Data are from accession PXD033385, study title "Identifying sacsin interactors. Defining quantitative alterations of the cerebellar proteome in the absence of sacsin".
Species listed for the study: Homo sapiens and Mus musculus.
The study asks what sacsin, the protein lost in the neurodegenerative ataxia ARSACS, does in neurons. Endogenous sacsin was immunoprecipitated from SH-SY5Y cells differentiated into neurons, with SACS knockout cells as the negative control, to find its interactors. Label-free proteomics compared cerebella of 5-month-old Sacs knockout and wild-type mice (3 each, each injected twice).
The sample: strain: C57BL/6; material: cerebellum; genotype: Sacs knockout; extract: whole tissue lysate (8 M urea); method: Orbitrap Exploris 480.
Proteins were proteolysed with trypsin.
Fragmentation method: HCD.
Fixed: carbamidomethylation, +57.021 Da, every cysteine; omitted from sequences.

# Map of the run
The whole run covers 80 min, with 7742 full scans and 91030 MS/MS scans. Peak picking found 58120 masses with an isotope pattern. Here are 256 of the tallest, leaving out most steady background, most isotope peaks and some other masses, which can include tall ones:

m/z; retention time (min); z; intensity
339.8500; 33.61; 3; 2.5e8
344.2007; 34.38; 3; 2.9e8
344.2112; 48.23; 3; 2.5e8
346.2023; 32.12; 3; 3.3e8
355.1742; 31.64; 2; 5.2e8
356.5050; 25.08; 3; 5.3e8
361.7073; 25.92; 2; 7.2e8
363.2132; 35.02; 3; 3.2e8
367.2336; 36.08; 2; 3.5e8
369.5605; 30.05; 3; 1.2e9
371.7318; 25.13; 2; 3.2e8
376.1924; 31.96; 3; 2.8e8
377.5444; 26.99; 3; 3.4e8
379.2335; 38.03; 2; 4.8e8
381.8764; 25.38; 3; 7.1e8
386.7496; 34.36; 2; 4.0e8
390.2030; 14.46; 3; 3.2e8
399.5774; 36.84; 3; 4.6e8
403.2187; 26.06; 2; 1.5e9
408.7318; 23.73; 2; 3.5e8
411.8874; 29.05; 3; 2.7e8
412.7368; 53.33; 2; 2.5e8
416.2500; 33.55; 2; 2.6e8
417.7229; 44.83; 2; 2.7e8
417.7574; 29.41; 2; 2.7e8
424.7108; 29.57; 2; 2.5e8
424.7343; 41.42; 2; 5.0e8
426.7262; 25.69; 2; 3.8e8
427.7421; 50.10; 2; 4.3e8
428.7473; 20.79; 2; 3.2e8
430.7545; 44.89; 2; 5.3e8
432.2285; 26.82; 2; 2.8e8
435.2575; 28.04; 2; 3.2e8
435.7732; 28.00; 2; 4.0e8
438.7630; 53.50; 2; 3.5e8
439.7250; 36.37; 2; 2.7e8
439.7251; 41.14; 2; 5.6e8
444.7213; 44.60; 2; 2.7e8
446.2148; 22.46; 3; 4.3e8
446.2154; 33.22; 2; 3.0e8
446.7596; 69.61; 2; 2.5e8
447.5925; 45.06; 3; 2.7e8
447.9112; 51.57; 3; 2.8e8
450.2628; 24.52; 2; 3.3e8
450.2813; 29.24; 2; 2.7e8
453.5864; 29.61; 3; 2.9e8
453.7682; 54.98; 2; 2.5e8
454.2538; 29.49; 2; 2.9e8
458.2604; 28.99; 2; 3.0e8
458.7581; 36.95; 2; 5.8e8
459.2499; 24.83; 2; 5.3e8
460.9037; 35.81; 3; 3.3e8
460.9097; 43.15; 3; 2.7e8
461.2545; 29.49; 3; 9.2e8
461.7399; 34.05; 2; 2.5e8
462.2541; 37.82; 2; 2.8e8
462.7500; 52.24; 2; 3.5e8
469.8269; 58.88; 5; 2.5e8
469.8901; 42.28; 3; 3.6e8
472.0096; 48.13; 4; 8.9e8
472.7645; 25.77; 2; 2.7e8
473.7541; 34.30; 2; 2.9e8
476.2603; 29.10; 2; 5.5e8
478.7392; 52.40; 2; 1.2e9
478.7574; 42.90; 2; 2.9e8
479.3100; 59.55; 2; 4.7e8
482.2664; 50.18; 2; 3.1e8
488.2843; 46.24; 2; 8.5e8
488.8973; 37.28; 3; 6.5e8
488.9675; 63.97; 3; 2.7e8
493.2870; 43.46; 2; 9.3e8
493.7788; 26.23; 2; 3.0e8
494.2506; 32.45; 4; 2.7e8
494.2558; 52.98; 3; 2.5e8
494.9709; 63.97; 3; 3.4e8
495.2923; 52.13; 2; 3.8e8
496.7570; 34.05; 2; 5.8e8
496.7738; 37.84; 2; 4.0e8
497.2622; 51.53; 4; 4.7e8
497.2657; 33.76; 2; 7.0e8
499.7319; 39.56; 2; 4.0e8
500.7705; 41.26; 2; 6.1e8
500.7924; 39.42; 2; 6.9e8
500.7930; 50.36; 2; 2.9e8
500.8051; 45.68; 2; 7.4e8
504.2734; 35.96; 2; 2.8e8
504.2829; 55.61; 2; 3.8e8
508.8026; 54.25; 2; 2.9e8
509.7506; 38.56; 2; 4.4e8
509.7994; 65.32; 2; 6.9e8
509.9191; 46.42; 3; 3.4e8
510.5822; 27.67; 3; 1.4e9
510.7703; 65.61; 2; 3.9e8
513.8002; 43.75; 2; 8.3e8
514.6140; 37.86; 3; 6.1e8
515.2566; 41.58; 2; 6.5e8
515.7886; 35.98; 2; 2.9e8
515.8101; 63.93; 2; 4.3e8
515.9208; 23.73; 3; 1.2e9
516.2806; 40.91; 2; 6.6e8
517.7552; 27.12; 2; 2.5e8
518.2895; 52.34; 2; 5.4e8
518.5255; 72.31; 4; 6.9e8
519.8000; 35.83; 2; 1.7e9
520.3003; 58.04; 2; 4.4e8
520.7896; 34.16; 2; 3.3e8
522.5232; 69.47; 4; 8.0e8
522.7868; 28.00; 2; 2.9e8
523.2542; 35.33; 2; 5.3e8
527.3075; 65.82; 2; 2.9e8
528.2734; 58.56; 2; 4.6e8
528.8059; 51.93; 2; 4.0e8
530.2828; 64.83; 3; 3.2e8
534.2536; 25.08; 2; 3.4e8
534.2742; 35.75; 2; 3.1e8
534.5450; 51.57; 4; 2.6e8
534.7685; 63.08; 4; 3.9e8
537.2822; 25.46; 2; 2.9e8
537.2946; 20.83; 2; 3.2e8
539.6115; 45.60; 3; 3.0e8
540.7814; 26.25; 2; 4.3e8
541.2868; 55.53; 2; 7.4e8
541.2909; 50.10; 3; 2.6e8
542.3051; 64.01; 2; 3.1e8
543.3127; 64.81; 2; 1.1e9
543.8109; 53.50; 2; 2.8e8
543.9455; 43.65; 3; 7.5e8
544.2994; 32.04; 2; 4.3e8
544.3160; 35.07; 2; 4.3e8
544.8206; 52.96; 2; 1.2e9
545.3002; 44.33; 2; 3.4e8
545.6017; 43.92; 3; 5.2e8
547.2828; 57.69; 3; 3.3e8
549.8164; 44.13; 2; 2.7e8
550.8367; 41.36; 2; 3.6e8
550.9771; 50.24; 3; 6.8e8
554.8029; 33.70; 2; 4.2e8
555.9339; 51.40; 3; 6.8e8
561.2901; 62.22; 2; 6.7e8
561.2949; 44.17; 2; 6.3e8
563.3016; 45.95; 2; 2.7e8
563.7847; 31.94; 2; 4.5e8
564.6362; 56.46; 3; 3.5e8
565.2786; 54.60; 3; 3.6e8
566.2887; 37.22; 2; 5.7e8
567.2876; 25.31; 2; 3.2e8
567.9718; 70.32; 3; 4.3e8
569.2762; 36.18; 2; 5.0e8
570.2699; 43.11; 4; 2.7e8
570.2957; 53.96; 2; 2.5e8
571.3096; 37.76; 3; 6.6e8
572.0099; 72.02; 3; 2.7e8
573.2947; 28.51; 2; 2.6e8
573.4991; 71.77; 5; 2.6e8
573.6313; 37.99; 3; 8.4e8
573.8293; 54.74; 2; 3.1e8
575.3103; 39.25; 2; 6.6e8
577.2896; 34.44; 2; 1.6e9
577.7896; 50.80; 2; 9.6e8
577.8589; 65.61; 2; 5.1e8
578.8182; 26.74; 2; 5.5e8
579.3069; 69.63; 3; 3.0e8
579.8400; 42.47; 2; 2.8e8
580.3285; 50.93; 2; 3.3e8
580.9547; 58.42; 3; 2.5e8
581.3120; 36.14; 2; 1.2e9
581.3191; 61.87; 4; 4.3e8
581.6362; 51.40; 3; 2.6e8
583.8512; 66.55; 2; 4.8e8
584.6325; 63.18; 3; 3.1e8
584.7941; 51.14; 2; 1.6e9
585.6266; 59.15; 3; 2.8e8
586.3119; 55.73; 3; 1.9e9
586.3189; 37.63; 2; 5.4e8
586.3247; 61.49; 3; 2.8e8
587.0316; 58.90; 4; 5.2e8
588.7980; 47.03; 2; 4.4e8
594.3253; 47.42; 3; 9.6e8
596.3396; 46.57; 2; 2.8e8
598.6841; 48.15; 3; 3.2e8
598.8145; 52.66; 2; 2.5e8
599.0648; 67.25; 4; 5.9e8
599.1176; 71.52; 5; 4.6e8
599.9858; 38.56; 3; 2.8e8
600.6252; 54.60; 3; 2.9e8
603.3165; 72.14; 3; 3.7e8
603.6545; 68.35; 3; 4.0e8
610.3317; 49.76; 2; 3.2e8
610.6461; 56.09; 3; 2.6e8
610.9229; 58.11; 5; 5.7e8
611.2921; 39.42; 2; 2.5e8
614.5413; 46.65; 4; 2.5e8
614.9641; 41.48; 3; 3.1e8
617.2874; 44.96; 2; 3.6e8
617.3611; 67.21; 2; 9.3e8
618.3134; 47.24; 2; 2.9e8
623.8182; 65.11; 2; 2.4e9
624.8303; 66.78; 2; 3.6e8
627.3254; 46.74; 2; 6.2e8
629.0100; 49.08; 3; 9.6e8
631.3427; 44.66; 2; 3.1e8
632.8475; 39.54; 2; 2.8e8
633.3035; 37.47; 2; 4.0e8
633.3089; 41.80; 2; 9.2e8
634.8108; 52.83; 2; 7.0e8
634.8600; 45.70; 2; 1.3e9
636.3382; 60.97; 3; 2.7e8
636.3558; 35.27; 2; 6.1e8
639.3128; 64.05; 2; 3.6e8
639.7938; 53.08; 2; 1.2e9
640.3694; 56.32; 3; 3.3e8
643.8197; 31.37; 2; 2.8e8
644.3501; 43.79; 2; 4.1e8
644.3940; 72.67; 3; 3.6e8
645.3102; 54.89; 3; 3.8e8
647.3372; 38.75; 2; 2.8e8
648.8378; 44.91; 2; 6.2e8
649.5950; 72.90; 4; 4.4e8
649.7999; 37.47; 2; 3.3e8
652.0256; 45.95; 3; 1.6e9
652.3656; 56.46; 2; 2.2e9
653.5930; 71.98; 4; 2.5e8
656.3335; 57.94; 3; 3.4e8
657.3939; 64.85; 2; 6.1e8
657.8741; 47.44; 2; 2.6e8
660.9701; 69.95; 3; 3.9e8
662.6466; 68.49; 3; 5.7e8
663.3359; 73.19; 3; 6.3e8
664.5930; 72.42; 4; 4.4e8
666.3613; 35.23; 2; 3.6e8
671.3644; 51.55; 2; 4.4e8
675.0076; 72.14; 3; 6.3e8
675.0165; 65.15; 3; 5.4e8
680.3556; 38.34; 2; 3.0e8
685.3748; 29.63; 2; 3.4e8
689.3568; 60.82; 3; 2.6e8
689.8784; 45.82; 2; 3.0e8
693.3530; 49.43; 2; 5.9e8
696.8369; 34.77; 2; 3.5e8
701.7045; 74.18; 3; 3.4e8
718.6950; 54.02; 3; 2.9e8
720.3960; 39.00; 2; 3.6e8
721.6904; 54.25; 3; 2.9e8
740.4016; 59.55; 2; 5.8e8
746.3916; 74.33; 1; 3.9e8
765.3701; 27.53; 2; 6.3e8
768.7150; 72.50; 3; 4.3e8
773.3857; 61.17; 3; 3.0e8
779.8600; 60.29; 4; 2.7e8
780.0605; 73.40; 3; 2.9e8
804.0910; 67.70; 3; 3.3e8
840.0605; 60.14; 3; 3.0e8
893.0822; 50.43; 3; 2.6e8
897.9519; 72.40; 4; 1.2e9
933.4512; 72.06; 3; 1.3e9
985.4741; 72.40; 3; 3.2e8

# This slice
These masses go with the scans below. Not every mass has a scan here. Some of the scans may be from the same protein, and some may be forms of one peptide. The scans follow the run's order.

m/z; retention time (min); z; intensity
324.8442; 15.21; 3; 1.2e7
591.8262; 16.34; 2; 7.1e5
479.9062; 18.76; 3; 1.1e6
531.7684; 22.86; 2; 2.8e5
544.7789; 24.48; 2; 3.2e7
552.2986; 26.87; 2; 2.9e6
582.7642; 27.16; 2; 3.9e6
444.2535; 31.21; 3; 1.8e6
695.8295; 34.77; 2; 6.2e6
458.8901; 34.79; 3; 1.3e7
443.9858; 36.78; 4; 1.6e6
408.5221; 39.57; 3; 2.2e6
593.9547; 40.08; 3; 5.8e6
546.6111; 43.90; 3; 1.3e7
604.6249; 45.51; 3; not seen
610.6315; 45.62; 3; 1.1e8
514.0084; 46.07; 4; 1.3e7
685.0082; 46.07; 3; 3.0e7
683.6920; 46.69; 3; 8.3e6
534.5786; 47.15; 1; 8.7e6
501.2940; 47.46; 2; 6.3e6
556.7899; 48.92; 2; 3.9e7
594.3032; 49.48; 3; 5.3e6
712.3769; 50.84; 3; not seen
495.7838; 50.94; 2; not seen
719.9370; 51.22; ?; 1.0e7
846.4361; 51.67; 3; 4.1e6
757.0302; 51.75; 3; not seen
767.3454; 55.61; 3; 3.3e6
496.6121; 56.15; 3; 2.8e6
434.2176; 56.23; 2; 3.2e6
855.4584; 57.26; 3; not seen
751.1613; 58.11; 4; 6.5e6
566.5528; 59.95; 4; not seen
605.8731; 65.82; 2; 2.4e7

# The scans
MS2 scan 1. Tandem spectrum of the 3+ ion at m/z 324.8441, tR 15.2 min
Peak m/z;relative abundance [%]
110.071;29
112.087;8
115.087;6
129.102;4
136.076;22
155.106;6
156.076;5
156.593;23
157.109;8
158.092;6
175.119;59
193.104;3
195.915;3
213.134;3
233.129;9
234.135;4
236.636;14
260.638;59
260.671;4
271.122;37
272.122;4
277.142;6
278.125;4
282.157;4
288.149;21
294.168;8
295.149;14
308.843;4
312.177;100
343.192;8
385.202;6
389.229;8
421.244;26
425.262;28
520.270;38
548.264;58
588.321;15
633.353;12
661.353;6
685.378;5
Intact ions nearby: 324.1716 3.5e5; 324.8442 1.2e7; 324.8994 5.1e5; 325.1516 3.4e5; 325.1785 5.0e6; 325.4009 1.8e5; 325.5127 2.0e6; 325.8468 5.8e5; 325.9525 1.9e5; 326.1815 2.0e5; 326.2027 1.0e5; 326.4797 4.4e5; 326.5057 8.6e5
Putative peptide: MRPYIHR
Certainty: 99%
Source protein: Tenascin-R (Tnr, Q8BYI9)
Peak annotations:
- immonium H, 110.071
- immonium R-17, 112.087
- immonium Y, 136.076
- y2^2+, 156.593
- y1-18, 157.109
- y1-17, 158.092
- y1, 175.119
- b3^2+, 193.104
- y3^2+, 213.134
- b2-17, 271.122
- b2, 288.149
- y2-18, 294.168
- y2-17, 295.149
- y2, 312.177
- y5^2+, 343.192
- b3, 385.202
- y6^2+, 421.244
- y3, 425.262
- a4, 520.270
- b4, 548.264
- y4, 588.321
- a5, 633.353
- b5, 661.353
- y5, 685.378

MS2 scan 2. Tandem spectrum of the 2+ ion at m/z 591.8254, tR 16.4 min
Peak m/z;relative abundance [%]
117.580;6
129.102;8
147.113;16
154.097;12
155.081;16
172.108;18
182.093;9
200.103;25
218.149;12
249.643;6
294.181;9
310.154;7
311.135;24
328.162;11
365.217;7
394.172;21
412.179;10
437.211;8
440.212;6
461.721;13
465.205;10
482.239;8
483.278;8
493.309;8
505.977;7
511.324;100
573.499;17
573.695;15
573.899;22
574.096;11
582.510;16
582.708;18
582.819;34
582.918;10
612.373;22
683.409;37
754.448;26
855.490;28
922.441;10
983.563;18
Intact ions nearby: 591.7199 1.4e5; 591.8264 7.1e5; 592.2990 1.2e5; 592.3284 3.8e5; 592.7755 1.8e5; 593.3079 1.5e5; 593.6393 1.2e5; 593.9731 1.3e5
Putative peptide: QAQTAATPPVAK
Certainty: 99%
Source protein: Gamma-aminobutyric acid receptor subunit alpha-6 (Gabra6, P16305)
Peak annotations:
- y1-18, 129.102
- y1, 147.113
- a2, 172.108
- b2-18, 182.093
- b2, 200.103
- y2, 218.149
- PPV internal, 294.181
- b3-18, 310.154
- b3-17, 311.135
- b3, 328.162
- PPVA internal, 365.217
- b4-17, 412.179
- b5-18, 482.239
- y10-18^2+, 483.278
- y5, 511.324
- p-18^2+, 582.819
- y6, 612.373
- y7, 683.409
- y8, 754.448
- y9, 855.490

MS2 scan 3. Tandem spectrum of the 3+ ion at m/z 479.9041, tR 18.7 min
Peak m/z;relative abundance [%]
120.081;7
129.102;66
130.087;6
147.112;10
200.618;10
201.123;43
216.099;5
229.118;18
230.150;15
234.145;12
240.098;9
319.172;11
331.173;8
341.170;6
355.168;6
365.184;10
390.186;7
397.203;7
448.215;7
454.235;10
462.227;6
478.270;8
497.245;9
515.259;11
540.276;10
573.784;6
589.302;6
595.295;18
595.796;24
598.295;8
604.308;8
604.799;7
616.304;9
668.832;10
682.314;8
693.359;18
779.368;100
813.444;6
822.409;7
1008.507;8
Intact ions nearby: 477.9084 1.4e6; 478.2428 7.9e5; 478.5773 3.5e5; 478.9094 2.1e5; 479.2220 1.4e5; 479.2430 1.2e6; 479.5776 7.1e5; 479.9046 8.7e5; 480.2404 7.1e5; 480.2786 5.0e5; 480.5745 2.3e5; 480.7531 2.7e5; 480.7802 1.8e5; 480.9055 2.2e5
Putative peptide: SRSPSTESQLMSK
Certainty: 99%
Source protein: Beta-adducin (Add2, Q9QYB8)
Peak annotations:
- y1-18, 129.102
- y1-17, 130.087
- y1, 147.112
- y2, 234.145
- b3, 331.173
- y3, 365.184
- y8^2+, 462.227
- y4, 478.270
- b5-18, 497.245
- b5, 515.259
- y5-17, 589.302
- b6-18, 598.295
- b6, 616.304
- y6, 693.359
- y7, 822.409
Probably mixed in: VEQATKPSFESGR/3 at m/z 479.24, with b2 229.118, y3 319.172, y4 448.215, y6 682.314, y7 779.368, y9 1008.507

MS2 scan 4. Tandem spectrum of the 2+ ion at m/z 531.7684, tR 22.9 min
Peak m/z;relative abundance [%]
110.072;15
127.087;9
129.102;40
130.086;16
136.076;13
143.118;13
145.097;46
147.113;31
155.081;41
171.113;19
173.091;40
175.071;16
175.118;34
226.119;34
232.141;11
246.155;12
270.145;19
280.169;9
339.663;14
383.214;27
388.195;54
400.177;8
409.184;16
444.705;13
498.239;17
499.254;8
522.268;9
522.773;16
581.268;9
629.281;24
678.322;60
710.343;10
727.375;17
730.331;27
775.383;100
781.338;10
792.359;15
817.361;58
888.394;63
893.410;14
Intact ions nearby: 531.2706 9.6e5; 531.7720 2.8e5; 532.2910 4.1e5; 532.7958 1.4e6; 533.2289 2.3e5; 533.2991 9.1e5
Putative peptide: SSLPTDESVK
Certainty: 99%
Source protein: Protein sel-1 homolog 1 (Sel1l, Q9Z2G6)
Peak annotations:
- y1-18, 129.102
- y1-17, 130.086
- y1, 147.113
- b2, 175.071
- b3-18, 270.145
- y6^2+, 339.663
- y7^2+, 388.195
- p-18^2+, 522.773
- PTDESV internal, 629.281
- y6, 678.322
- b7, 730.331
- y7, 775.383
- b8, 817.361

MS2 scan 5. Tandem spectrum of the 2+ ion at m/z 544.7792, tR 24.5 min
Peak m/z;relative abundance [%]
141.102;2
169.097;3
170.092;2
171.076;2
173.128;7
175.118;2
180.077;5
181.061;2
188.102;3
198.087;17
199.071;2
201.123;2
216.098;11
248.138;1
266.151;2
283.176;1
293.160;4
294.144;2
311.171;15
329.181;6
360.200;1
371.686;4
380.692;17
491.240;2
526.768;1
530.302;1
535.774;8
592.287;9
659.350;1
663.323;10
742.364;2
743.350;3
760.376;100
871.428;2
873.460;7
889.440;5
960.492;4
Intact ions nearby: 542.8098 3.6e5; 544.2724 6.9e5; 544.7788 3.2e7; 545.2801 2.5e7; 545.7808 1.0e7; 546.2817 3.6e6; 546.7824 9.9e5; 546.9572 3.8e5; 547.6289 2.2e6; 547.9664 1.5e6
Putative peptide: QSIPATMNAR
Certainty: 99%
Source protein: Tenascin-R (Tnr, Q8BYI9)
Peak annotations:
- PA-28 internal, 141.102
- PA internal, 169.097
- SI-28 internal, 173.128
- y1, 175.118
- a2, 188.102
- b2-18, 198.087
- b2-17, 199.071
- SI internal, 201.123
- b2, 216.098
- b3-18, 311.171
- b3, 329.181
- y3, 360.200
- y7-18^2+, 371.686
- y7^2+, 380.692
- y4, 491.240
- p-18^2+, 535.774
- y5, 592.287
- y6, 663.323
- y7-18, 742.364
- y7-17, 743.350
- y7, 760.376
- y8, 873.460
- y9, 960.492

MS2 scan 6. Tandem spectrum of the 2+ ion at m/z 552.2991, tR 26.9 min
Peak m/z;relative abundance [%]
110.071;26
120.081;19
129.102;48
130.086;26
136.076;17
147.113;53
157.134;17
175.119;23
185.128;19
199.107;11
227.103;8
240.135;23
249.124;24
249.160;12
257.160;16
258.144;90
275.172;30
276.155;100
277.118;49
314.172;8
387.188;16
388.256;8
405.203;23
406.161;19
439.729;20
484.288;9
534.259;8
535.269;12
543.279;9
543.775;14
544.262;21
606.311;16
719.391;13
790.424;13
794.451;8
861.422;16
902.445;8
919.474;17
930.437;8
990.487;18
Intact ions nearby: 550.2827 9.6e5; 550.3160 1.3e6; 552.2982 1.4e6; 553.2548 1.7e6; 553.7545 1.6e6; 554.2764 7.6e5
Putative peptide: LAEALASATEK
Certainty: 99%
Source protein: Tudor-interacting repair regulator protein (Nudt16l1, Q8VHN8)
Peak annotations:
- y1-18, 129.102
- y1-17, 130.086
- y1, 147.113
- a2, 157.134
- b2, 185.128
- y2-18, 258.144
- y2, 276.155
- b3, 314.172
- y5, 535.269
- y6, 606.311
- y7, 719.391
- y8, 790.424
- y9-17, 902.445
- y9, 919.474

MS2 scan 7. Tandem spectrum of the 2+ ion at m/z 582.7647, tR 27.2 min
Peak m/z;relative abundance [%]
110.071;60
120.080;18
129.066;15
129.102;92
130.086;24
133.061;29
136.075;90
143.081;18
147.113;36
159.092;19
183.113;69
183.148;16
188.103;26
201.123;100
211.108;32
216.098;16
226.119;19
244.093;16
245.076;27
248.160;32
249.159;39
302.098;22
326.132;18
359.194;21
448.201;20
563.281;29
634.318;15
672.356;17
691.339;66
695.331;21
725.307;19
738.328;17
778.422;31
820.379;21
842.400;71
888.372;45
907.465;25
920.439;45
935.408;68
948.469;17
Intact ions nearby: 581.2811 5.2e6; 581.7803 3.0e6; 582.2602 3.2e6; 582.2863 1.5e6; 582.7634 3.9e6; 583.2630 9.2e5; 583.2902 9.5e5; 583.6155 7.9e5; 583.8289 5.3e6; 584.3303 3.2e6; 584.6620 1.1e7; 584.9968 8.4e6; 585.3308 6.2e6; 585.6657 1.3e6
Putative peptide: IYYYNADDK
Certainty: 90%
Source protein: Pre-mRNA-processing factor 40 homolog B (Prpf40b, Q80W14)
Peak annotations:
- y1-18, 129.102
- y1-17, 130.086
- immonium Y, 136.075
- y1, 147.113
- a2, 249.159
- y4, 448.201
- y6, 725.307
- y7, 888.372
Probably mixed in: EVDEGAWETK/2 at m/z 582.26, with y2 248.160, y4 563.281, y5 634.318, y6 691.339, y7 820.379, y8 935.408

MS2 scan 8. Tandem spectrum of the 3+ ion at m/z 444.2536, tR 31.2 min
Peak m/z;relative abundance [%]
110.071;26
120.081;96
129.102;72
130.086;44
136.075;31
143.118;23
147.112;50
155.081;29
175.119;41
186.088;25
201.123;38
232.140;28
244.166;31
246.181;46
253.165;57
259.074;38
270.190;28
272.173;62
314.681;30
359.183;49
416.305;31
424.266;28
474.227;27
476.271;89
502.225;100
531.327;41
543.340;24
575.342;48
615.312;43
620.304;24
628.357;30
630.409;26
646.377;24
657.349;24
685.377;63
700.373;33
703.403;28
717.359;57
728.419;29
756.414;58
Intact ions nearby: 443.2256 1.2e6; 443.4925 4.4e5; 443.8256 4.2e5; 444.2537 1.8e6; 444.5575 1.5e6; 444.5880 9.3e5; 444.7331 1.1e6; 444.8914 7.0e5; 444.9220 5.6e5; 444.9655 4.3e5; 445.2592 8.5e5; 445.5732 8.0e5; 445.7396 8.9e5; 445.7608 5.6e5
Putative peptide: LRPGFGGAVTEVK
Certainty: 99%
Source protein: Gamma-aminobutyric acid receptor subunit alpha-6 (Gabra6, P16305)
Peak annotations:
- immonium F, 120.081
- y1-18, 129.102
- y1-17, 130.086
- y1, 147.112
- PG internal, 155.081
- b3-18^2+, 175.119
- GGA internal, 186.088
- VT internal, 201.123
- y2, 246.181
- b2-17, 253.165
- b2, 270.190
- b6^2+, 314.681
- b4, 424.266
- y4, 476.271
- y5, 575.342
- b6, 628.357
- y6, 646.377
- b7, 685.377
- y7, 703.403
- a8, 728.419
- b8, 756.414
Probably mixed in: SREELPDNFPK/3 at m/z 444.56, with y2 244.166, b4 502.225, b5 615.312, y5 620.304, y6 717.359

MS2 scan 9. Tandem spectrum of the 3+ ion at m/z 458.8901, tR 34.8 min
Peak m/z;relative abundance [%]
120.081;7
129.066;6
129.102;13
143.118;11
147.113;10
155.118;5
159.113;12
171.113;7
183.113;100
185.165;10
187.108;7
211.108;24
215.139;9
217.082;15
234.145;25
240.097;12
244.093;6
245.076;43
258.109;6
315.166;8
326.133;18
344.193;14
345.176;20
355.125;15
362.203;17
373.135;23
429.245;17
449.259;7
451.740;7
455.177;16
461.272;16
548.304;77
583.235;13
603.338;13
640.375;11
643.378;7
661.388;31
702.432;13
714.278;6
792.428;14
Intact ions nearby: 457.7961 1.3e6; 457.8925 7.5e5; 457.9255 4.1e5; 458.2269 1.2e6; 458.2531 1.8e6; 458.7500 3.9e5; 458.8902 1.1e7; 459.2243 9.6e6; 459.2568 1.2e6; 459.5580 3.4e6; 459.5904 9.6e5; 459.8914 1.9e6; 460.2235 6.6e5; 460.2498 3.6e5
Putative peptide: [Glu->pyro-Glu]-EVDEQMLSVQSK
Certainty: 70%
Source protein: Tubulin beta-4A chain (Tubb4a, Q9D6F9), if the peptide is right
Peak annotations:
- y1-18, 129.102
- y1, 147.113
- SV-28 internal, 159.113
- a2, 183.113
- SV internal, 187.108
- b2, 211.108
- DE-28 internal, 217.082
- y2, 234.145
- EQ-18 internal, 240.097
- DE internal, 245.076
- EQ internal, 258.109
- SVQ internal, 315.166
- b3, 326.133
- y3-18, 344.193
- y3-17, 345.176
- DEQ-18 internal, 355.125
- y3, 362.203
- DEQ internal, 373.135
- y8-18^2+, 451.740
- b4, 455.177
- y4, 461.272
- y5, 548.304
- b5, 583.235
- y6-18, 643.378
- y6, 661.388
- b6, 714.278
- y7, 792.428

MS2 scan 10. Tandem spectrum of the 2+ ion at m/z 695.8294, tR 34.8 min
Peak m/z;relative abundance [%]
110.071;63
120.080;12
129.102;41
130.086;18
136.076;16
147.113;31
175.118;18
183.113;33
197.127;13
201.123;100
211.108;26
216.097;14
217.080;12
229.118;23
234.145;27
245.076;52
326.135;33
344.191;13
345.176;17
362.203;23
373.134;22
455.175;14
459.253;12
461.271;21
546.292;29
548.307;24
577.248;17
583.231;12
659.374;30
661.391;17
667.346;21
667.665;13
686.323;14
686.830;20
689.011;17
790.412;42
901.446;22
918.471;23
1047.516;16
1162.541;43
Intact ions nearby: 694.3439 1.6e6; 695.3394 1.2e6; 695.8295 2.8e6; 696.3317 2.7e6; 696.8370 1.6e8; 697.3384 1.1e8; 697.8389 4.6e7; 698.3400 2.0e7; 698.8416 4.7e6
Putative peptide: EVDEQM[Oxidation]LS[Dehydrated]VQSK
Certainty: 55%
Source protein: Tubulin beta-4A chain (Tubb4a, Q9D6F9), if the peptide is right
Peak annotations:
- y1-18, 129.102
- y1-17, 130.086
- y1, 147.113
- LS[Dehydrated] internal, 183.113
- a2, 201.123
- b2-18, 211.108
- QS internal, 216.097
- DE-28 internal, 217.080
- b2, 229.118
- y2, 234.145
- DE internal, 245.076
- b3-18, 326.135
- y3-18, 344.191
- y3-17, 345.176
- y3, 362.203
- DEQ internal, 373.134
- b4-18, 455.175
- y4, 461.271
- b5-18, 583.231
- p-18^2+, 686.830
- y7, 790.412
- y8-17, 901.446
- y8, 918.471
- y9, 1047.516
- y10, 1162.541

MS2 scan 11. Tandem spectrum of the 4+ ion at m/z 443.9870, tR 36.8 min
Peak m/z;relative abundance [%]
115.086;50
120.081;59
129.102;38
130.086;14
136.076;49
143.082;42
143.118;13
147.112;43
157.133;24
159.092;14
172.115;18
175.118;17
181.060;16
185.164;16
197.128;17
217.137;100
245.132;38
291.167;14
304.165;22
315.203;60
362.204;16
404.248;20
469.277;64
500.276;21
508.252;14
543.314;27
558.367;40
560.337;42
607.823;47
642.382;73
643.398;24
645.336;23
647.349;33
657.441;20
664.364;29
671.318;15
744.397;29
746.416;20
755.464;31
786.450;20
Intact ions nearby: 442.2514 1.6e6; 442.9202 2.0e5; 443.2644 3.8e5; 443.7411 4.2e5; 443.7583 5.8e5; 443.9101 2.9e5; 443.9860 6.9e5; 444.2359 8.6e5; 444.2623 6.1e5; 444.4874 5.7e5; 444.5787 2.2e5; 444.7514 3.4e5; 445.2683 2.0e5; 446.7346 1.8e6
Putative peptide: NM[Oxidation]ALLSQLYHSPARR
Certainty: 90%
Source protein: ELAV-like protein 1 (Elavl1, P70372)
Peak annotations:
- immonium Y, 136.076
- y1, 175.118
- y6^2+, 362.204
- y8^2+, 500.276
- y10^2+, 607.823
- y11^2+, 664.364
Probably mixed in: MLVIDPAK/2 at m/z 443.76, with y1 147.112, b2 245.132, y3 315.203, y5 543.314, y6 642.382, y7 755.464

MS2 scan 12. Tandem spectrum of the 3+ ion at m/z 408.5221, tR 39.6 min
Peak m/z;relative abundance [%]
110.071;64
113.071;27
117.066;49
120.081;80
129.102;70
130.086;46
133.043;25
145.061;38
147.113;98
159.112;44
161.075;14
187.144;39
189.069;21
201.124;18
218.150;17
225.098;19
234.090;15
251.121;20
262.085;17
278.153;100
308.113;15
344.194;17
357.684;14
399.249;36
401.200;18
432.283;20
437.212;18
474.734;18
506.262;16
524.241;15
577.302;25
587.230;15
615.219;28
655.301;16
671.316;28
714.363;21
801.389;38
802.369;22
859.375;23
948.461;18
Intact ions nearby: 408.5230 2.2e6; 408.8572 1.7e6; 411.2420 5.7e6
Putative peptide: SGMFSHALDMK
Certainty: 99%
Source protein: Acetyl-coenzyme A transporter 1 (Slc33a1, Q99J27)
Peak annotations:
- immonium H, 110.071
- a2, 117.066
- immonium F, 120.081
- y1-18, 129.102
- y1-17, 130.086
- b2, 145.061
- y1, 147.113
- GM-28 internal, 161.075
- GM internal, 189.069
- SH internal, 225.098
- y2, 278.153
- y6^2+, 357.684
- y7^2+, 401.200
- HALD internal, 437.212
- y8^2+, 474.734
- y4, 506.262
- y5, 577.302
- y6, 714.363
- y7, 801.389
- y8, 948.461

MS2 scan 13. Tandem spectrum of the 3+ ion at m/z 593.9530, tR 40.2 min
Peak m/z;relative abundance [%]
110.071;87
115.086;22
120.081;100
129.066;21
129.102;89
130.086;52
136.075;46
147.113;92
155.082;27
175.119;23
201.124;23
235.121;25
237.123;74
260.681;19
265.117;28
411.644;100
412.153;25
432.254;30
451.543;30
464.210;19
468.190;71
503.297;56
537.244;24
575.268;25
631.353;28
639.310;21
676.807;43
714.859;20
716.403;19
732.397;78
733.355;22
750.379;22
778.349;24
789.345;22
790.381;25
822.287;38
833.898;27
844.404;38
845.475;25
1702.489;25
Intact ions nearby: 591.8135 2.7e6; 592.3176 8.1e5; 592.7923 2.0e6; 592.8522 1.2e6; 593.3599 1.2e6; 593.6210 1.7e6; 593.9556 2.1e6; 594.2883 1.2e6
Putative peptide: HEHCEELLTQALSGR
Certainty: 99%
Source protein: Arf-GAP with SH3 domain, ANK repeat and PH domain-containing protein 2 (Asap2, Q7SIG6)
Peak annotations:
- immonium H, 110.071
- y1, 175.119
- b6^2+, 411.644
- y4, 432.254
- b7^2+, 468.190
- y5, 503.297
- y6, 631.353
- y7, 732.397
- b6, 822.287
- y8, 845.475

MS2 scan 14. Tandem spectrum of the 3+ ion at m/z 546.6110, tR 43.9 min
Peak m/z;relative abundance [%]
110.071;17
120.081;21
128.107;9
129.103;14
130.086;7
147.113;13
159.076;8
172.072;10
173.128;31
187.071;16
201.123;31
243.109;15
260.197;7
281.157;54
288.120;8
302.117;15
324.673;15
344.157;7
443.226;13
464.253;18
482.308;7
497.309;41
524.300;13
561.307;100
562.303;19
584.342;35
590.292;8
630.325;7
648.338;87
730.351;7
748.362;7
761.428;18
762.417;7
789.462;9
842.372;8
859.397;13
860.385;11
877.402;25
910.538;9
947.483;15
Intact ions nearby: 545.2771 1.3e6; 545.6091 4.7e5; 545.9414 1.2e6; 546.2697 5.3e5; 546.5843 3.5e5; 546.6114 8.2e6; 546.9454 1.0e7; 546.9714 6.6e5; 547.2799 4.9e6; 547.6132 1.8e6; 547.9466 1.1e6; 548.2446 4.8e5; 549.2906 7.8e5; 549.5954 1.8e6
Putative peptide: VTNGAFTGEISPGM[Oxidation]IK
Certainty: 99%
Source protein: Triosephosphate isomerase (Tpi1, P17751)
Peak annotations:
- immonium F, 120.081
- y1-18, 129.103
- y1-17, 130.086
- y1, 147.113
- TG internal, 159.076
- NG internal, 172.072
- a2, 173.128
- GE internal, 187.071
- b2, 201.123
- NGA internal, 243.109
- y2, 260.197
- y5^2+, 281.157
- TGE internal, 288.120
- PGM[Oxidation] internal, 302.117
- y6^2+, 324.673
- TNGA internal, 344.157
- b5, 443.226
- y4, 464.253
- y5-64, 497.309
- y5, 561.307
- y6-64, 584.342
- b6, 590.292
- y6-18, 630.325
- y6, 648.338
- b8-18, 730.351
- b8, 748.362
- y7, 761.428
- b9-18, 859.397
- b9-17, 860.385
- b9, 877.402
- y9, 947.483

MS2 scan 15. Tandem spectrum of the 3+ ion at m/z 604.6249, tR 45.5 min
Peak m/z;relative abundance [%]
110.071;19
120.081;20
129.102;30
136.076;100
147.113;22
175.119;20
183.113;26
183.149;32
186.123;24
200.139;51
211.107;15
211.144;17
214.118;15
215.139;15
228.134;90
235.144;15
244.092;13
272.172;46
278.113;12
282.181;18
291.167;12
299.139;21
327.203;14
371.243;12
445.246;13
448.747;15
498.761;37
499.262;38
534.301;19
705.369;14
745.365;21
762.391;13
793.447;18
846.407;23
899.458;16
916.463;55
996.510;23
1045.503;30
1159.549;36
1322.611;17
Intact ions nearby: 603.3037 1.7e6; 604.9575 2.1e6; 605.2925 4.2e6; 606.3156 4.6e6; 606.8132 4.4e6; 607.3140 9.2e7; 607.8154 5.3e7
Putative peptide: INVYYNEAT[Dehydrated]GGNYVPR
Certainty: 85%
Source protein: Tubulin beta-4A chain (Tubb4a, Q9D6F9)
Peak annotations:
- immonium Y, 136.076
- y1, 175.119
- y3^2+, 186.123
- a2, 200.139
- b2-17, 211.107
- NV internal, 214.118
- b2, 228.134
- NE internal, 244.092
- y2, 272.172
- YN internal, 278.113
- b3, 327.203
- y3, 371.243
- y4, 534.301
- y6, 705.369
- y7-17, 745.365
- y7, 762.391
- y9, 916.463
- y10, 1045.503
- y11, 1159.549
- y12, 1322.611

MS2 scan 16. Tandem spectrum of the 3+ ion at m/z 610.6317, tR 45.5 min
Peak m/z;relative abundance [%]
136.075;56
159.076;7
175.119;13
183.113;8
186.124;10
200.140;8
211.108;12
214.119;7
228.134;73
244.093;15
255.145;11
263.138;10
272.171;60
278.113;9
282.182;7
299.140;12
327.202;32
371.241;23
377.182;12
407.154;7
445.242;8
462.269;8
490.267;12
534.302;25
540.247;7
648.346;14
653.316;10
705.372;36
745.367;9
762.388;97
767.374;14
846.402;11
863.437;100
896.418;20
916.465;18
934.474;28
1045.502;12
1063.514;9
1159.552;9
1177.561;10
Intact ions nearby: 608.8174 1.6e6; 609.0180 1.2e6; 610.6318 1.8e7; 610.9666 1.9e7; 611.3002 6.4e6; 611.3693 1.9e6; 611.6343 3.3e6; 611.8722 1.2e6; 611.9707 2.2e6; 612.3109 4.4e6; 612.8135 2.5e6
Against scan 15, the neutral mass is about 18.02 Da heavier. The peaks in common include that scan's b3, y1, y2, y3, y3^2+, y4, y6 and y7. Moved by the same mass: scan 15's y9 to 934.474, y10 to 1063.514, y11 to 1177.561.
Putative peptide: INVYYNEATGGNYVPR
Certainty: 99%
Source protein: Tubulin beta-4A chain (Tubb4a, Q9D6F9)
Peak annotations:
- immonium Y, 136.075
- TG internal, 159.076
- y1, 175.119
- y3^2+, 186.124
- a2, 200.140
- b2-17, 211.108
- NV internal, 214.119
- b2, 228.134
- NE internal, 244.093
- y2-17, 255.145
- VY internal, 263.138
- y2, 272.171
- YN internal, 278.113
- b3, 327.202
- y3, 371.241
- NVY internal, 377.182
- YNE internal, 407.154
- a4, 462.269
- b4, 490.267
- y4, 534.302
- NVYY internal, 540.247
- y5, 648.346
- y6, 705.372
- y7-17, 745.367
- y7, 762.388
- b6, 767.374
- y8-17, 846.402
- y8, 863.437
- b7, 896.418
- y9-18, 916.465
- y9, 934.474
- y10-18, 1045.502
- y10, 1063.514
- y11-18, 1159.552
- y11, 1177.561

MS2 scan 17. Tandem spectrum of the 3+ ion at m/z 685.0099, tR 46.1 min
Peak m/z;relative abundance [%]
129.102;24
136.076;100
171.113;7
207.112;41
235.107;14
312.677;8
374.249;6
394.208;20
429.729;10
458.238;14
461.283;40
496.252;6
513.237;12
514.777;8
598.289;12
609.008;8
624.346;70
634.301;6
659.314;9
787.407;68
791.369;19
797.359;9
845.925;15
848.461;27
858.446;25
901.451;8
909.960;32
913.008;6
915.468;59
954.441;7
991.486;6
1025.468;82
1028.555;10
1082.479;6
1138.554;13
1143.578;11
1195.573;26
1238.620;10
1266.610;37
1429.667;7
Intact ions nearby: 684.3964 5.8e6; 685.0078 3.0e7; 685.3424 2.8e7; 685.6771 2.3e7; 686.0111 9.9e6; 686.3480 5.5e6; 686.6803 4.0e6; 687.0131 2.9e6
Putative peptide: AYQDRYLDLGAYYSARK
Certainty: 99%
Source protein: NADH dehydrogenase [ubiquinone] 1 beta subcomplex subunit 10 (Ndufb10, Q9DCS9)
Peak annotations:
- y1-18, 129.102
- immonium Y, 136.076
- LG internal, 171.113
- a2, 207.112
- b2, 235.107
- y5^2+, 312.677
- y3, 374.249
- y6^2+, 394.208
- y7^2+, 429.729
- y8^2+, 458.238
- y4, 461.283
- b8^2+, 513.237
- y9^2+, 514.777
- b10^2+, 598.289
- y5, 624.346
- b5, 634.301
- y6, 787.407
- b6, 797.359
- y14^2+, 845.925
- y7, 858.446
- y15-17^2+, 901.451
- y15^2+, 909.960
- y8, 915.468
- y16^2+, 991.486
- b8, 1025.468
- y9, 1028.555
- b9, 1138.554
- y10, 1143.578
- b10, 1195.573
- a11, 1238.620
- b11, 1266.610
- b12, 1429.667

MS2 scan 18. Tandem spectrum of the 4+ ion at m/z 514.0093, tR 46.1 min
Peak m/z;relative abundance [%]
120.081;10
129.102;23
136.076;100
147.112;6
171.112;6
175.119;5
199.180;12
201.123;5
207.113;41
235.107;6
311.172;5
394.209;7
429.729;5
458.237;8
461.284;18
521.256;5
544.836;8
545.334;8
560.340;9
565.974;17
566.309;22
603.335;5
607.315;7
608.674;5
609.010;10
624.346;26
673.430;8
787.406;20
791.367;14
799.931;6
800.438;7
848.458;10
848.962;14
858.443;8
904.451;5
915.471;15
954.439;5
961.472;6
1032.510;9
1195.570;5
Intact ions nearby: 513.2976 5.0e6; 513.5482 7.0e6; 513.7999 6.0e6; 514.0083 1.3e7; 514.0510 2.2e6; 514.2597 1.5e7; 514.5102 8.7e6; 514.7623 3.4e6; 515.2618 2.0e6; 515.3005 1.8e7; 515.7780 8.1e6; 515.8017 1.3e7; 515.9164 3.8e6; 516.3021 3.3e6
The same neutral mass as scan 17, in a different charge state and at about the same time. Shared peaks include that scan's y4, y5, y6, y6^2+, y7, y7^2+, y8 and y8^2+.
Putative peptide: AYQDRYLDLGAYYSARK
Certainty: 90%
Source protein: NADH dehydrogenase [ubiquinone] 1 beta subcomplex subunit 10 (Ndufb10, Q9DCS9)
Peak annotations:
- y1-18, 129.102
- immonium Y, 136.076
- y1, 147.112
- LG internal, 171.112
- a2, 207.113
- b2, 235.107
- y6^2+, 394.209
- y7^2+, 429.729
- y8^2+, 458.237
- y4, 461.284
- y5-17, 607.315
- y5, 624.346
- y6, 787.406
- y7, 858.443
- y8, 915.471
- b10, 1195.570

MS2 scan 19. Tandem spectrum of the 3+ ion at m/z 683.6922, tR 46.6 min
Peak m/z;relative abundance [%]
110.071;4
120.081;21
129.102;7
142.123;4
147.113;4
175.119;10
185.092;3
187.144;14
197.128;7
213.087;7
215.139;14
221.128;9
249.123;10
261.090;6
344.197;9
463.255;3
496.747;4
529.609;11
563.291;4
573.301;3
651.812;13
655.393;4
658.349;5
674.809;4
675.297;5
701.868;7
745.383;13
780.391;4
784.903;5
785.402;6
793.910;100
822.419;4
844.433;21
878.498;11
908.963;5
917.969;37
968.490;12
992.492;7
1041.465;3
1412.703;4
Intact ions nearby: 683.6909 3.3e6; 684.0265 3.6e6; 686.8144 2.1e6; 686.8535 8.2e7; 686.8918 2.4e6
Putative peptide: ITFTPSSGISSEVTVPRDR
Certainty: 99%
Source protein: Tenascin-R (Tnr, Q8BYI9)
Peak annotations:
- immonium F, 120.081
- y1, 175.119
- PS internal, 185.092
- a2, 187.144
- b2-18, 197.128
- b2, 215.139
- TF-28 internal, 221.128
- TF internal, 249.123
- b3-18, 344.197
- b4, 463.255
- y16^3+, 563.291
- y10^2+, 573.301
- y12^2+, 658.349
- y13^2+, 701.868
- y14^2+, 745.383
- y15-18^2+, 784.903
- y15-17^2+, 785.402
- y15^2+, 793.910
- y16^2+, 844.433
- y17-18^2+, 908.963
- y17^2+, 917.969
- y18^2+, 968.490

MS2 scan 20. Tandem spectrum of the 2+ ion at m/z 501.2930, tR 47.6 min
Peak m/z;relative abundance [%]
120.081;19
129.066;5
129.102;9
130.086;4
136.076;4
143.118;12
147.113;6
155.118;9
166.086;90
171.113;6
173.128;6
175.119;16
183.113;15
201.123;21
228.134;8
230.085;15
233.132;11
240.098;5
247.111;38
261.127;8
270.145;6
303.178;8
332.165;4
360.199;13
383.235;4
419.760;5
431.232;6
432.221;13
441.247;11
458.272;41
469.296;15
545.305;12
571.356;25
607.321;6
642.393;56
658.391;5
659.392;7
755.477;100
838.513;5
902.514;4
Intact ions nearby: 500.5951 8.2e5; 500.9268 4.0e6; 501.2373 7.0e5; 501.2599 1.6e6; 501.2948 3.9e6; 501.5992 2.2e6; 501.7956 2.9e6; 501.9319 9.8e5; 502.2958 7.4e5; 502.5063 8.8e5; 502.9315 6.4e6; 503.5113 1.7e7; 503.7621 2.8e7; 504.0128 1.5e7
Putative peptide: VM[Oxidation]LALPSVR
Certainty: 99%
Source protein: Protein phosphatase 1 regulatory subunit 7 (Ppp1r7, Q3UM45)
Peak annotations:
- y1, 175.119
- b2-64, 183.113
- M[Oxidation]L-28 internal, 233.132
- b2, 247.111
- M[Oxidation]L internal, 261.127
- M[Oxidation]LA internal, 332.165
- b3, 360.199
- b4, 431.232
- y4-17, 441.247
- y4, 458.272
- p-64^2+, 469.296
- y5, 571.356
- y6, 642.393
- y7, 755.477
- y8-64, 838.513
- y8, 902.514

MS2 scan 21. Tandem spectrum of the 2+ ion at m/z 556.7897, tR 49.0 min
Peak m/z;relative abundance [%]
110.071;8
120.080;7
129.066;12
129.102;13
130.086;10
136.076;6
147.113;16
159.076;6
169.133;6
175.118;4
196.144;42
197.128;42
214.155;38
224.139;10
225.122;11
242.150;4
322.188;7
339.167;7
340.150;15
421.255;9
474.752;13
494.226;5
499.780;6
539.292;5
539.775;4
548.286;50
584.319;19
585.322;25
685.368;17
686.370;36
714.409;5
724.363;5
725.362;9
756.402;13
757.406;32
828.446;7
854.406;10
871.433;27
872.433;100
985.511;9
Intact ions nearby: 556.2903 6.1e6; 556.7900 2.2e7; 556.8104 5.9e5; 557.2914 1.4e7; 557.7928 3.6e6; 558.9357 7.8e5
Putative peptide: QIDATYVRF
Certainty: 99%
Source protein: Protein phosphatase 1 regulatory subunit 7 (Ppp1r7, Q3UM45)
Peak annotations:
- immonium F, 120.080
- immonium Y, 136.076
- a2, 214.155
- b2-18, 224.139
- b2-17, 225.122
- b2, 242.150
- y2, 322.188
- b3-18, 339.167
- b3-17, 340.150
- y3, 421.255
- y4, 584.319
- y5, 685.368
- y6, 756.402
- y7-17, 854.406
- y7, 871.433

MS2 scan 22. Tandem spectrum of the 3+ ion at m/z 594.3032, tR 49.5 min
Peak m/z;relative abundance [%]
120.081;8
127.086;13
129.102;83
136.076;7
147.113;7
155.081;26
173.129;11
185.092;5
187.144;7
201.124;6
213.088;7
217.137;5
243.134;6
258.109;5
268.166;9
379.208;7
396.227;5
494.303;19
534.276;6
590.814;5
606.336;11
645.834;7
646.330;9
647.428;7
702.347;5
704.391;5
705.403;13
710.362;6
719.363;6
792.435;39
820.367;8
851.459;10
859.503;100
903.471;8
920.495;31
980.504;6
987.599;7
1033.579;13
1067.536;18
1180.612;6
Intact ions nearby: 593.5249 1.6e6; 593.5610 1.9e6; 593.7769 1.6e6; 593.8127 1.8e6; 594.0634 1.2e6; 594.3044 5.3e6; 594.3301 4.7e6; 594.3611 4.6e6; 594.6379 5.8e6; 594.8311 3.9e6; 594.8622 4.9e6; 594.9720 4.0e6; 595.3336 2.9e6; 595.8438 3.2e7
Putative peptide: ETLEQLSEFNDSLKK
Certainty: 99%
Source protein: Protein LZIC (Lzic, Q8K3C3)
Peak annotations:
- immonium F, 120.081
- y1-18, 129.102
- y1, 147.113
- b2-18, 213.088
- y9^2+, 534.276
- y10^2+, 590.814
- y11-18^2+, 645.834
- y11-17^2+, 646.330
- y6, 704.391
- y12-18^2+, 710.362
- y12^2+, 719.363
- y7, 851.459
- y8, 980.504
- y9, 1067.536
- y10, 1180.612
Probably mixed in: GPLQSVQVFGR/2 at m/z 594.33, with b2 155.081, b3 268.166, y3 379.208, b4 396.227, y5 606.336, y6 705.403, y7 792.435, y8 920.495, y9 1033.579

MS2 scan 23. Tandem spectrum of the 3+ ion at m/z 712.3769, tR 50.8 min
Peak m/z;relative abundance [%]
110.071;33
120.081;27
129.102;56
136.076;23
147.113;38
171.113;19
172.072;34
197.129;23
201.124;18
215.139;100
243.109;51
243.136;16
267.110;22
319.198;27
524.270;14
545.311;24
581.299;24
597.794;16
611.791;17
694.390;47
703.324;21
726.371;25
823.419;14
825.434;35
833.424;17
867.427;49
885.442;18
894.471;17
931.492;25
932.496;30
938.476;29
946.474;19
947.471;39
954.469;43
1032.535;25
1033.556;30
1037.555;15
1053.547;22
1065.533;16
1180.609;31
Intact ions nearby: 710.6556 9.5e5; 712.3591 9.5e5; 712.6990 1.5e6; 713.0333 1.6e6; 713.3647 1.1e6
Putative peptide: no reliable match

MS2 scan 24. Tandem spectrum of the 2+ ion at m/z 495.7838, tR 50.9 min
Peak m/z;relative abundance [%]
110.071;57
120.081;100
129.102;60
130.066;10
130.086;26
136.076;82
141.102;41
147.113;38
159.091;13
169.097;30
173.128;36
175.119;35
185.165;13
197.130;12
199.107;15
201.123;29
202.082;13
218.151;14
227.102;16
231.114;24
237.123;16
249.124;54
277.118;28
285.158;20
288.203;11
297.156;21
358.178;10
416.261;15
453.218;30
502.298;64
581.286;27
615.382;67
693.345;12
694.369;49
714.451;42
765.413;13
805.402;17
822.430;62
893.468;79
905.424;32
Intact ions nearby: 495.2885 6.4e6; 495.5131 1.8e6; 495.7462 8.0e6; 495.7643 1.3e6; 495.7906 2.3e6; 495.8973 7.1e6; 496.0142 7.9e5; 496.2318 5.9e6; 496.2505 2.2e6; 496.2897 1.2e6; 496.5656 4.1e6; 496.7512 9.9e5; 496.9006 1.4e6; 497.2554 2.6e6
Putative peptide: EFVLGNLAK
Certainty: 99%
Source protein: Alanine aminotransferase 2 (Gpt2, Q8BGT5)
Peak annotations:
- immonium F, 120.081
- y1-18, 129.102
- y1-17, 130.086
- y1, 147.113
- y2-17, 201.123
- y2, 218.151
- a2, 249.124
- b2, 277.118
- LGN internal, 285.158
- b3-18, 358.178
- y5, 502.298
- y6, 615.382
- y7, 714.451

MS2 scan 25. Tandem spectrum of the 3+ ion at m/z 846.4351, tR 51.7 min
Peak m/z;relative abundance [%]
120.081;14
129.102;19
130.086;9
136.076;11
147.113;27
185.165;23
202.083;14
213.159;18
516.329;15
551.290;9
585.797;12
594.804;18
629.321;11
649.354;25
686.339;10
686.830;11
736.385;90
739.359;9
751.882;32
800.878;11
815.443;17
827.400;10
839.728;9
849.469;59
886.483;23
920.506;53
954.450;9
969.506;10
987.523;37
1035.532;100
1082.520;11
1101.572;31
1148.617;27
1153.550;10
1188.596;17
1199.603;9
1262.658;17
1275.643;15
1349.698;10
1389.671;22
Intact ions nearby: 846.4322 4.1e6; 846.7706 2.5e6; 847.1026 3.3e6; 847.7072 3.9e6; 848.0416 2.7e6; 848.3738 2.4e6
Putative peptide: VLFRPSDATNSSNLDALSSNTSLK
Certainty: 99%
Source protein: ER membrane protein complex subunit 5 (Mmgt1, Q8K273)
Peak annotations:
- immonium F, 120.081
- y1-18, 129.102
- y1-17, 130.086
- y1, 147.113
- a2, 185.165
- NS internal, 202.083
- b2, 213.159
- b4, 516.329
- b10^2+, 551.290
- b11-18^2+, 585.797
- b11^2+, 594.804
- b12-18^2+, 629.321
- y6, 649.354
- b13-18^2+, 686.339
- b13-17^2+, 686.830
- y7, 736.385
- b14^2+, 751.882
- b15-17^2+, 800.878
- b7, 815.443
- y8, 849.469
- b8, 886.483
- y9, 920.506
- y19-17^2+, 954.450
- b9-18, 969.506
- b9, 987.523
- y10, 1035.532
- b10, 1101.572
- y11, 1148.617
- b11, 1188.596
- y12, 1262.658
- b12, 1275.643
- y13, 1349.698
- b13, 1389.671

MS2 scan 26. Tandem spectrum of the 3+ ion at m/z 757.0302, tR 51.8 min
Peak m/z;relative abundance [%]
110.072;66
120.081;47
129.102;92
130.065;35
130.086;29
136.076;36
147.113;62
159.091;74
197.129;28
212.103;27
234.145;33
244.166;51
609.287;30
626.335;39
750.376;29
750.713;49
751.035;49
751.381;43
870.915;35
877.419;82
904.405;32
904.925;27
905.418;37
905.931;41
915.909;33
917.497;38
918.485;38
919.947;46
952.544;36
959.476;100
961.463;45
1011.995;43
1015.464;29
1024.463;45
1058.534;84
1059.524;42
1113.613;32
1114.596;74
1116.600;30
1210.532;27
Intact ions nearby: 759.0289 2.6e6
Putative peptide: RLGNGQFGEVWM[Oxidation]GTWNGNTK with an M+1 precursor
Certainty: 80%
Close rivals: RLGNGQFGEVW[Oxidation]MGTWNGNTK with an M+1 precursor (5%)
Source protein: Tyrosine-protein kinase Fyn (Fyn, P39688)
Peak annotations for the first candidate:
- immonium F, 120.081
- y1-18, 129.102
- y1-17, 130.086
- y1, 147.113
- immonium W, 159.091
- b6, 626.335
- y8, 877.419
- y16-18^2+, 905.418
- b9, 959.476
- y9, 1024.463
- b10, 1058.534
- y10, 1210.532

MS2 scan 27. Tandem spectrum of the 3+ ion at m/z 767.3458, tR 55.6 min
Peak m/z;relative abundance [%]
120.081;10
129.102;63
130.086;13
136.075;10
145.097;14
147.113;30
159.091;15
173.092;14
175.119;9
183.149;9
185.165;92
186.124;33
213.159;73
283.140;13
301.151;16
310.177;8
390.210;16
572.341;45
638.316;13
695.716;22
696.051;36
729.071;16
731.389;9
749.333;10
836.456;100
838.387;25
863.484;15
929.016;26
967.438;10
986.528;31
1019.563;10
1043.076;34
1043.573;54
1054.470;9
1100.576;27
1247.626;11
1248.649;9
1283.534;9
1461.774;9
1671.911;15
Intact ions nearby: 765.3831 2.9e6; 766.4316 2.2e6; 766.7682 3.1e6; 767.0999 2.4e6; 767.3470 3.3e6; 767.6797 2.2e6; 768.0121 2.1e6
Putative peptide: TATSLDLEWDNSEAEAQEYK
Certainty: 90%
Source protein: Tenascin-R (Tnr, Q8BYI9)
Peak annotations:
- y1-18, 129.102
- y1-17, 130.086
- immonium Y, 136.075
- a2, 145.097
- y1, 147.113
- immonium W, 159.091
- b2, 173.092
- y2, 310.177
- y5, 638.316
- y7, 838.387
- y8, 967.438
- y9, 1054.470
- y11, 1283.534

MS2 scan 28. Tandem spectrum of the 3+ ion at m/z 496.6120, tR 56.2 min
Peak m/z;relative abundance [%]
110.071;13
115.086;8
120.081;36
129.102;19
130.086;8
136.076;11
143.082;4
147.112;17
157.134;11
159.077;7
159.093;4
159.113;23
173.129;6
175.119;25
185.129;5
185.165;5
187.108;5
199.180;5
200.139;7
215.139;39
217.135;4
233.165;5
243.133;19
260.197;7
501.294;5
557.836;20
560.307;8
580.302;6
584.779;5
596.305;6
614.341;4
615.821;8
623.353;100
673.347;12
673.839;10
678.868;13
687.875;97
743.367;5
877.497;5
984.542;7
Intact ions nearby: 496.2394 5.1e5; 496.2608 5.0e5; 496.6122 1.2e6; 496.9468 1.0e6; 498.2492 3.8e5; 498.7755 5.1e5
Putative peptide: IEMLEREVSLLR
Certainty: 90%
Source protein: Tenascin-R (Tnr, Q8BYI9)
Peak annotations:
- VS-28 internal, 159.113
- y1, 175.119
- VS internal, 187.108
- a2, 215.139
- b2, 243.133
- y8^2+, 501.294
- y9^2+, 557.836
- y10-18^2+, 614.341
- y10^2+, 623.353
- y11-18^2+, 678.868
- y11^2+, 687.875
- y8-17, 984.542

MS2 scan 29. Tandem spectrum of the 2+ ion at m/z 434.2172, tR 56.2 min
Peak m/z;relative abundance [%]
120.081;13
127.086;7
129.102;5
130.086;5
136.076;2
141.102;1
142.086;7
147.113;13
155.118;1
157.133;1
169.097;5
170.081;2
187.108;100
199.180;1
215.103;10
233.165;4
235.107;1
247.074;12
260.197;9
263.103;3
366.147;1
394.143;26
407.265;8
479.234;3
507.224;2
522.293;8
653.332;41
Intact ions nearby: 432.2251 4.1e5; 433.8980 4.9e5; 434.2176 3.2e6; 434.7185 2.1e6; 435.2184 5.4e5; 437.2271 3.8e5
Putative peptide: DVMDFIK
Certainty: 99%
Source protein: Zinc finger ZZ-type and EF-hand domain-containing protein 1 (Zzef1, Q5SSH7)
Peak annotations:
- immonium F, 120.081
- y1-18, 129.102
- y1-17, 130.086
- y1, 147.113
- a2, 187.108
- b2, 215.103
- DF-28 internal, 235.107
- MD internal, 247.074
- y2, 260.197
- DF internal, 263.103
- MDF internal, 394.143
- y3, 407.265
- MDFI internal, 507.224
- y4, 522.293
- y5, 653.332

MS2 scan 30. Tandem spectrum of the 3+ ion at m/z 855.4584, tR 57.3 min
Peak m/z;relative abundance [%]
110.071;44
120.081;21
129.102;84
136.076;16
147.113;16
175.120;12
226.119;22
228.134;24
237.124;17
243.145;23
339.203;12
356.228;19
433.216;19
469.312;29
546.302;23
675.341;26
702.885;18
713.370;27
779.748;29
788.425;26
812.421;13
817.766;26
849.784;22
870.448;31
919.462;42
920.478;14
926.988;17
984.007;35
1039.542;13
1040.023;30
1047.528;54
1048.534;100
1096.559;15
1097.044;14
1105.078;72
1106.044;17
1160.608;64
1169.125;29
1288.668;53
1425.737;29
Putative peptide: INKIENISNLHQLQMLELGSNR
Certainty: 99%
Source protein: Protein phosphatase 1 regulatory subunit 7 (Ppp1r7, Q3UM45)
Peak annotations:
- immonium H, 110.071
- y1, 175.120
- b2, 228.134
- NK internal, 243.145
- b3-17, 339.203
- b3, 356.228
- y4, 433.216
- b4, 469.312
- y5, 546.302
- y6, 675.341
- b12^2+, 702.885
- y12^2+, 713.370
- y20^3+, 779.748
- y7, 788.425
- y21^3+, 817.766
- p-17^3+, 849.784
- y15^2+, 870.448
- y8, 919.462
- y16^2+, 926.988
- y17^2+, 984.007
- y18-18^2+, 1039.542
- y18-17^2+, 1040.023
- y9, 1047.528
- y18^2+, 1048.534
- y19-17^2+, 1096.559
- y19^2+, 1105.078
- y10, 1160.608
- y20^2+, 1169.125
- y11, 1288.668
- y12, 1425.737

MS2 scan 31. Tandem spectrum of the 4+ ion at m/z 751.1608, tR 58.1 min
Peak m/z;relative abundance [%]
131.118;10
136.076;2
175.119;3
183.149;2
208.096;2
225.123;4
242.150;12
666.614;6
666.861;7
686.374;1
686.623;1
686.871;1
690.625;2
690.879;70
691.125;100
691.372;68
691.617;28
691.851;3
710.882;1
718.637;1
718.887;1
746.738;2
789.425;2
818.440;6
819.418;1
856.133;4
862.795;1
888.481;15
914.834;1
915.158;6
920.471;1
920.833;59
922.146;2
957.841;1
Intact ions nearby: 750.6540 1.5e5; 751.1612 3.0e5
Putative peptide: LQPPLSQYSVQALRPGSRYEVSISAVR
Certainty: 90%
Source protein: Tenascin-R (Tnr, Q8BYI9)
Peak annotations:
- immonium Y, 136.076
- y1, 175.119
- b2-17, 225.123
- b2, 242.150
- y24^4+, 666.614
- y24^4+ M+1, 666.861
- y25^4+, 690.879
- y25^4+ M+1, 691.125
- y25^4+ M+2, 691.372
- y25^4+ M+3, 691.617
- y13^2+, 710.882
- y20^3+, 746.738
- y21^3+, 789.425
- y22^3+, 818.440
- y23^3+, 856.133
- y24^3+, 888.481
- y25^3+, 920.833

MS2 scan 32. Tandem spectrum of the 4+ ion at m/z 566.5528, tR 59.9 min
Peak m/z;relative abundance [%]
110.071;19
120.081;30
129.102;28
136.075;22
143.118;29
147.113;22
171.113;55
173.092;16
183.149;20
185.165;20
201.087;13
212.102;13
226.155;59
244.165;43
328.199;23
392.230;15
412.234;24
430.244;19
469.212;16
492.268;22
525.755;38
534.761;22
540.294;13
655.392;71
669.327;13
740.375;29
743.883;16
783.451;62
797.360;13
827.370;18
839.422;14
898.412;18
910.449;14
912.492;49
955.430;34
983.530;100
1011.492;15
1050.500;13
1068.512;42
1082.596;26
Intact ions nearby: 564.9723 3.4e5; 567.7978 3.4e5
Putative peptide: LGTAMSHEIQLVAEGAPKWPK
Certainty: 99%
Source protein: Neural cell adhesion molecule L1 (L1cam, P11627)
Peak annotations:
- immonium H, 110.071
- y1-18, 129.102
- a2, 143.118
- y1, 147.113
- b2, 171.113
- TA internal, 173.092
- AE internal, 201.087
- y2-18, 226.155
- y2, 244.165
- y5^2+, 328.199
- y7^2+, 392.230
- y3-18, 412.234
- y3, 430.244
- y9^2+, 492.268
- b10-18^2+, 525.755
- b10^2+, 534.761
- y5, 655.392
- y7, 783.451
- b8, 827.370
- y8, 912.492
- y9, 983.530
- b10-18, 1050.500
- b10, 1068.512
- y10, 1082.596

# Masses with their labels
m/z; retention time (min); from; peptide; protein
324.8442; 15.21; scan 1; MRPYIHR; Tnr
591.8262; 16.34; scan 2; QAQTAATPPVAK; Gabra6
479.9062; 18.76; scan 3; SRSPSTESQLMSK; Add2
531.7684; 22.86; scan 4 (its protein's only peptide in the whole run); SSLPTDESVK; Sel1l (rests on one peptide)
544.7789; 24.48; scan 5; QSIPATMNAR; Tnr
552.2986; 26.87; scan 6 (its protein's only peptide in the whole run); LAEALASATEK; Nudt16l1 (rests on one peptide)
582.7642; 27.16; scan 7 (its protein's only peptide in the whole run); IYYYNADDK; Prpf40b (rests on one peptide)
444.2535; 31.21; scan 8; LRPGFGGAVTEVK; Gabra6
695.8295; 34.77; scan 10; EVDEQM[Oxidation]LS[Dehydrated]VQSK (uncertain); Tubb4a, if the peptide is right
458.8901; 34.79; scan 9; [Glu->pyro-Glu]-EVDEQMLSVQSK (uncertain); Tubb4a, if the peptide is right
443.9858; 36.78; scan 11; NM[Oxidation]ALLSQLYHSPARR; Elavl1
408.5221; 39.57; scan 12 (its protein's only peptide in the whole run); SGMFSHALDMK; Slc33a1 (rests on one peptide)
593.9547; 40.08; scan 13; HEHCEELLTQALSGR; Asap2
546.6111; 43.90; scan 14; VTNGAFTGEISPGM[Oxidation]IK; Tpi1
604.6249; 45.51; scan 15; INVYYNEAT[Dehydrated]GGNYVPR; Tubb4a
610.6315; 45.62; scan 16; INVYYNEATGGNYVPR; Tubb4a
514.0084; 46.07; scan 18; AYQDRYLDLGAYYSARK; Ndufb10
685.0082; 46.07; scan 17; AYQDRYLDLGAYYSARK; Ndufb10
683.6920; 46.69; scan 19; ITFTPSSGISSEVTVPRDR; Tnr
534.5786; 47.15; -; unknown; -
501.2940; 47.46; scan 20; VM[Oxidation]LALPSVR; Ppp1r7
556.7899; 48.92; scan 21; QIDATYVRF; Ppp1r7
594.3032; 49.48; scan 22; ETLEQLSEFNDSLKK; Lzic
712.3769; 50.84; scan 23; unknown; -
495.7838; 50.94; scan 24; EFVLGNLAK; Gpt2
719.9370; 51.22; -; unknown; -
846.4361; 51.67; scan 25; VLFRPSDATNSSNLDALSSNTSLK; Mmgt1
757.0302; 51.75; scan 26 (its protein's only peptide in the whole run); RLGNGQFGEVWM[Oxidation]GTWNGNTK with an M+1 precursor (site uncertain); Fyn (rests on one peptide)
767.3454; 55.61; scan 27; TATSLDLEWDNSEAEAQEYK; Tnr
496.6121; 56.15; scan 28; IEMLEREVSLLR; Tnr
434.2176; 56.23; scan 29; DVMDFIK; Zzef1
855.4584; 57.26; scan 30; INKIENISNLHQLQMLELGSNR; Ppp1r7
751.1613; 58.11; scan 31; LQPPLSQYSVQALRPGSRYEVSISAVR; Tnr
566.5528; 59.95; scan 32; LGTAMSHEIQLVAEGAPKWPK; L1cam
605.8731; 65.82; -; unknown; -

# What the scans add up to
- Scans 1, 5, 19, 27, 28 and 31: 6 peptides of Tenascin-R (Tnr, Q8BYI9). These scans cover residues 141-152, 552-578, 606-625, 674-683, 718-736 and 1340-1346 of its 1358 residues.
- Scans 2 and 8: 2 peptides of Gamma-aminobutyric acid receptor subunit alpha-6 (Gabra6, P16305). These scans cover residues 47-59 and 338-349 of its 453 residues.
- Scans 20, 21 and 30: 3 peptides of Protein phosphatase 1 regulatory subunit 7 (Ppp1r7, Q3UM45). These scans cover residues 177-198 and 344-361 of its 361 residues.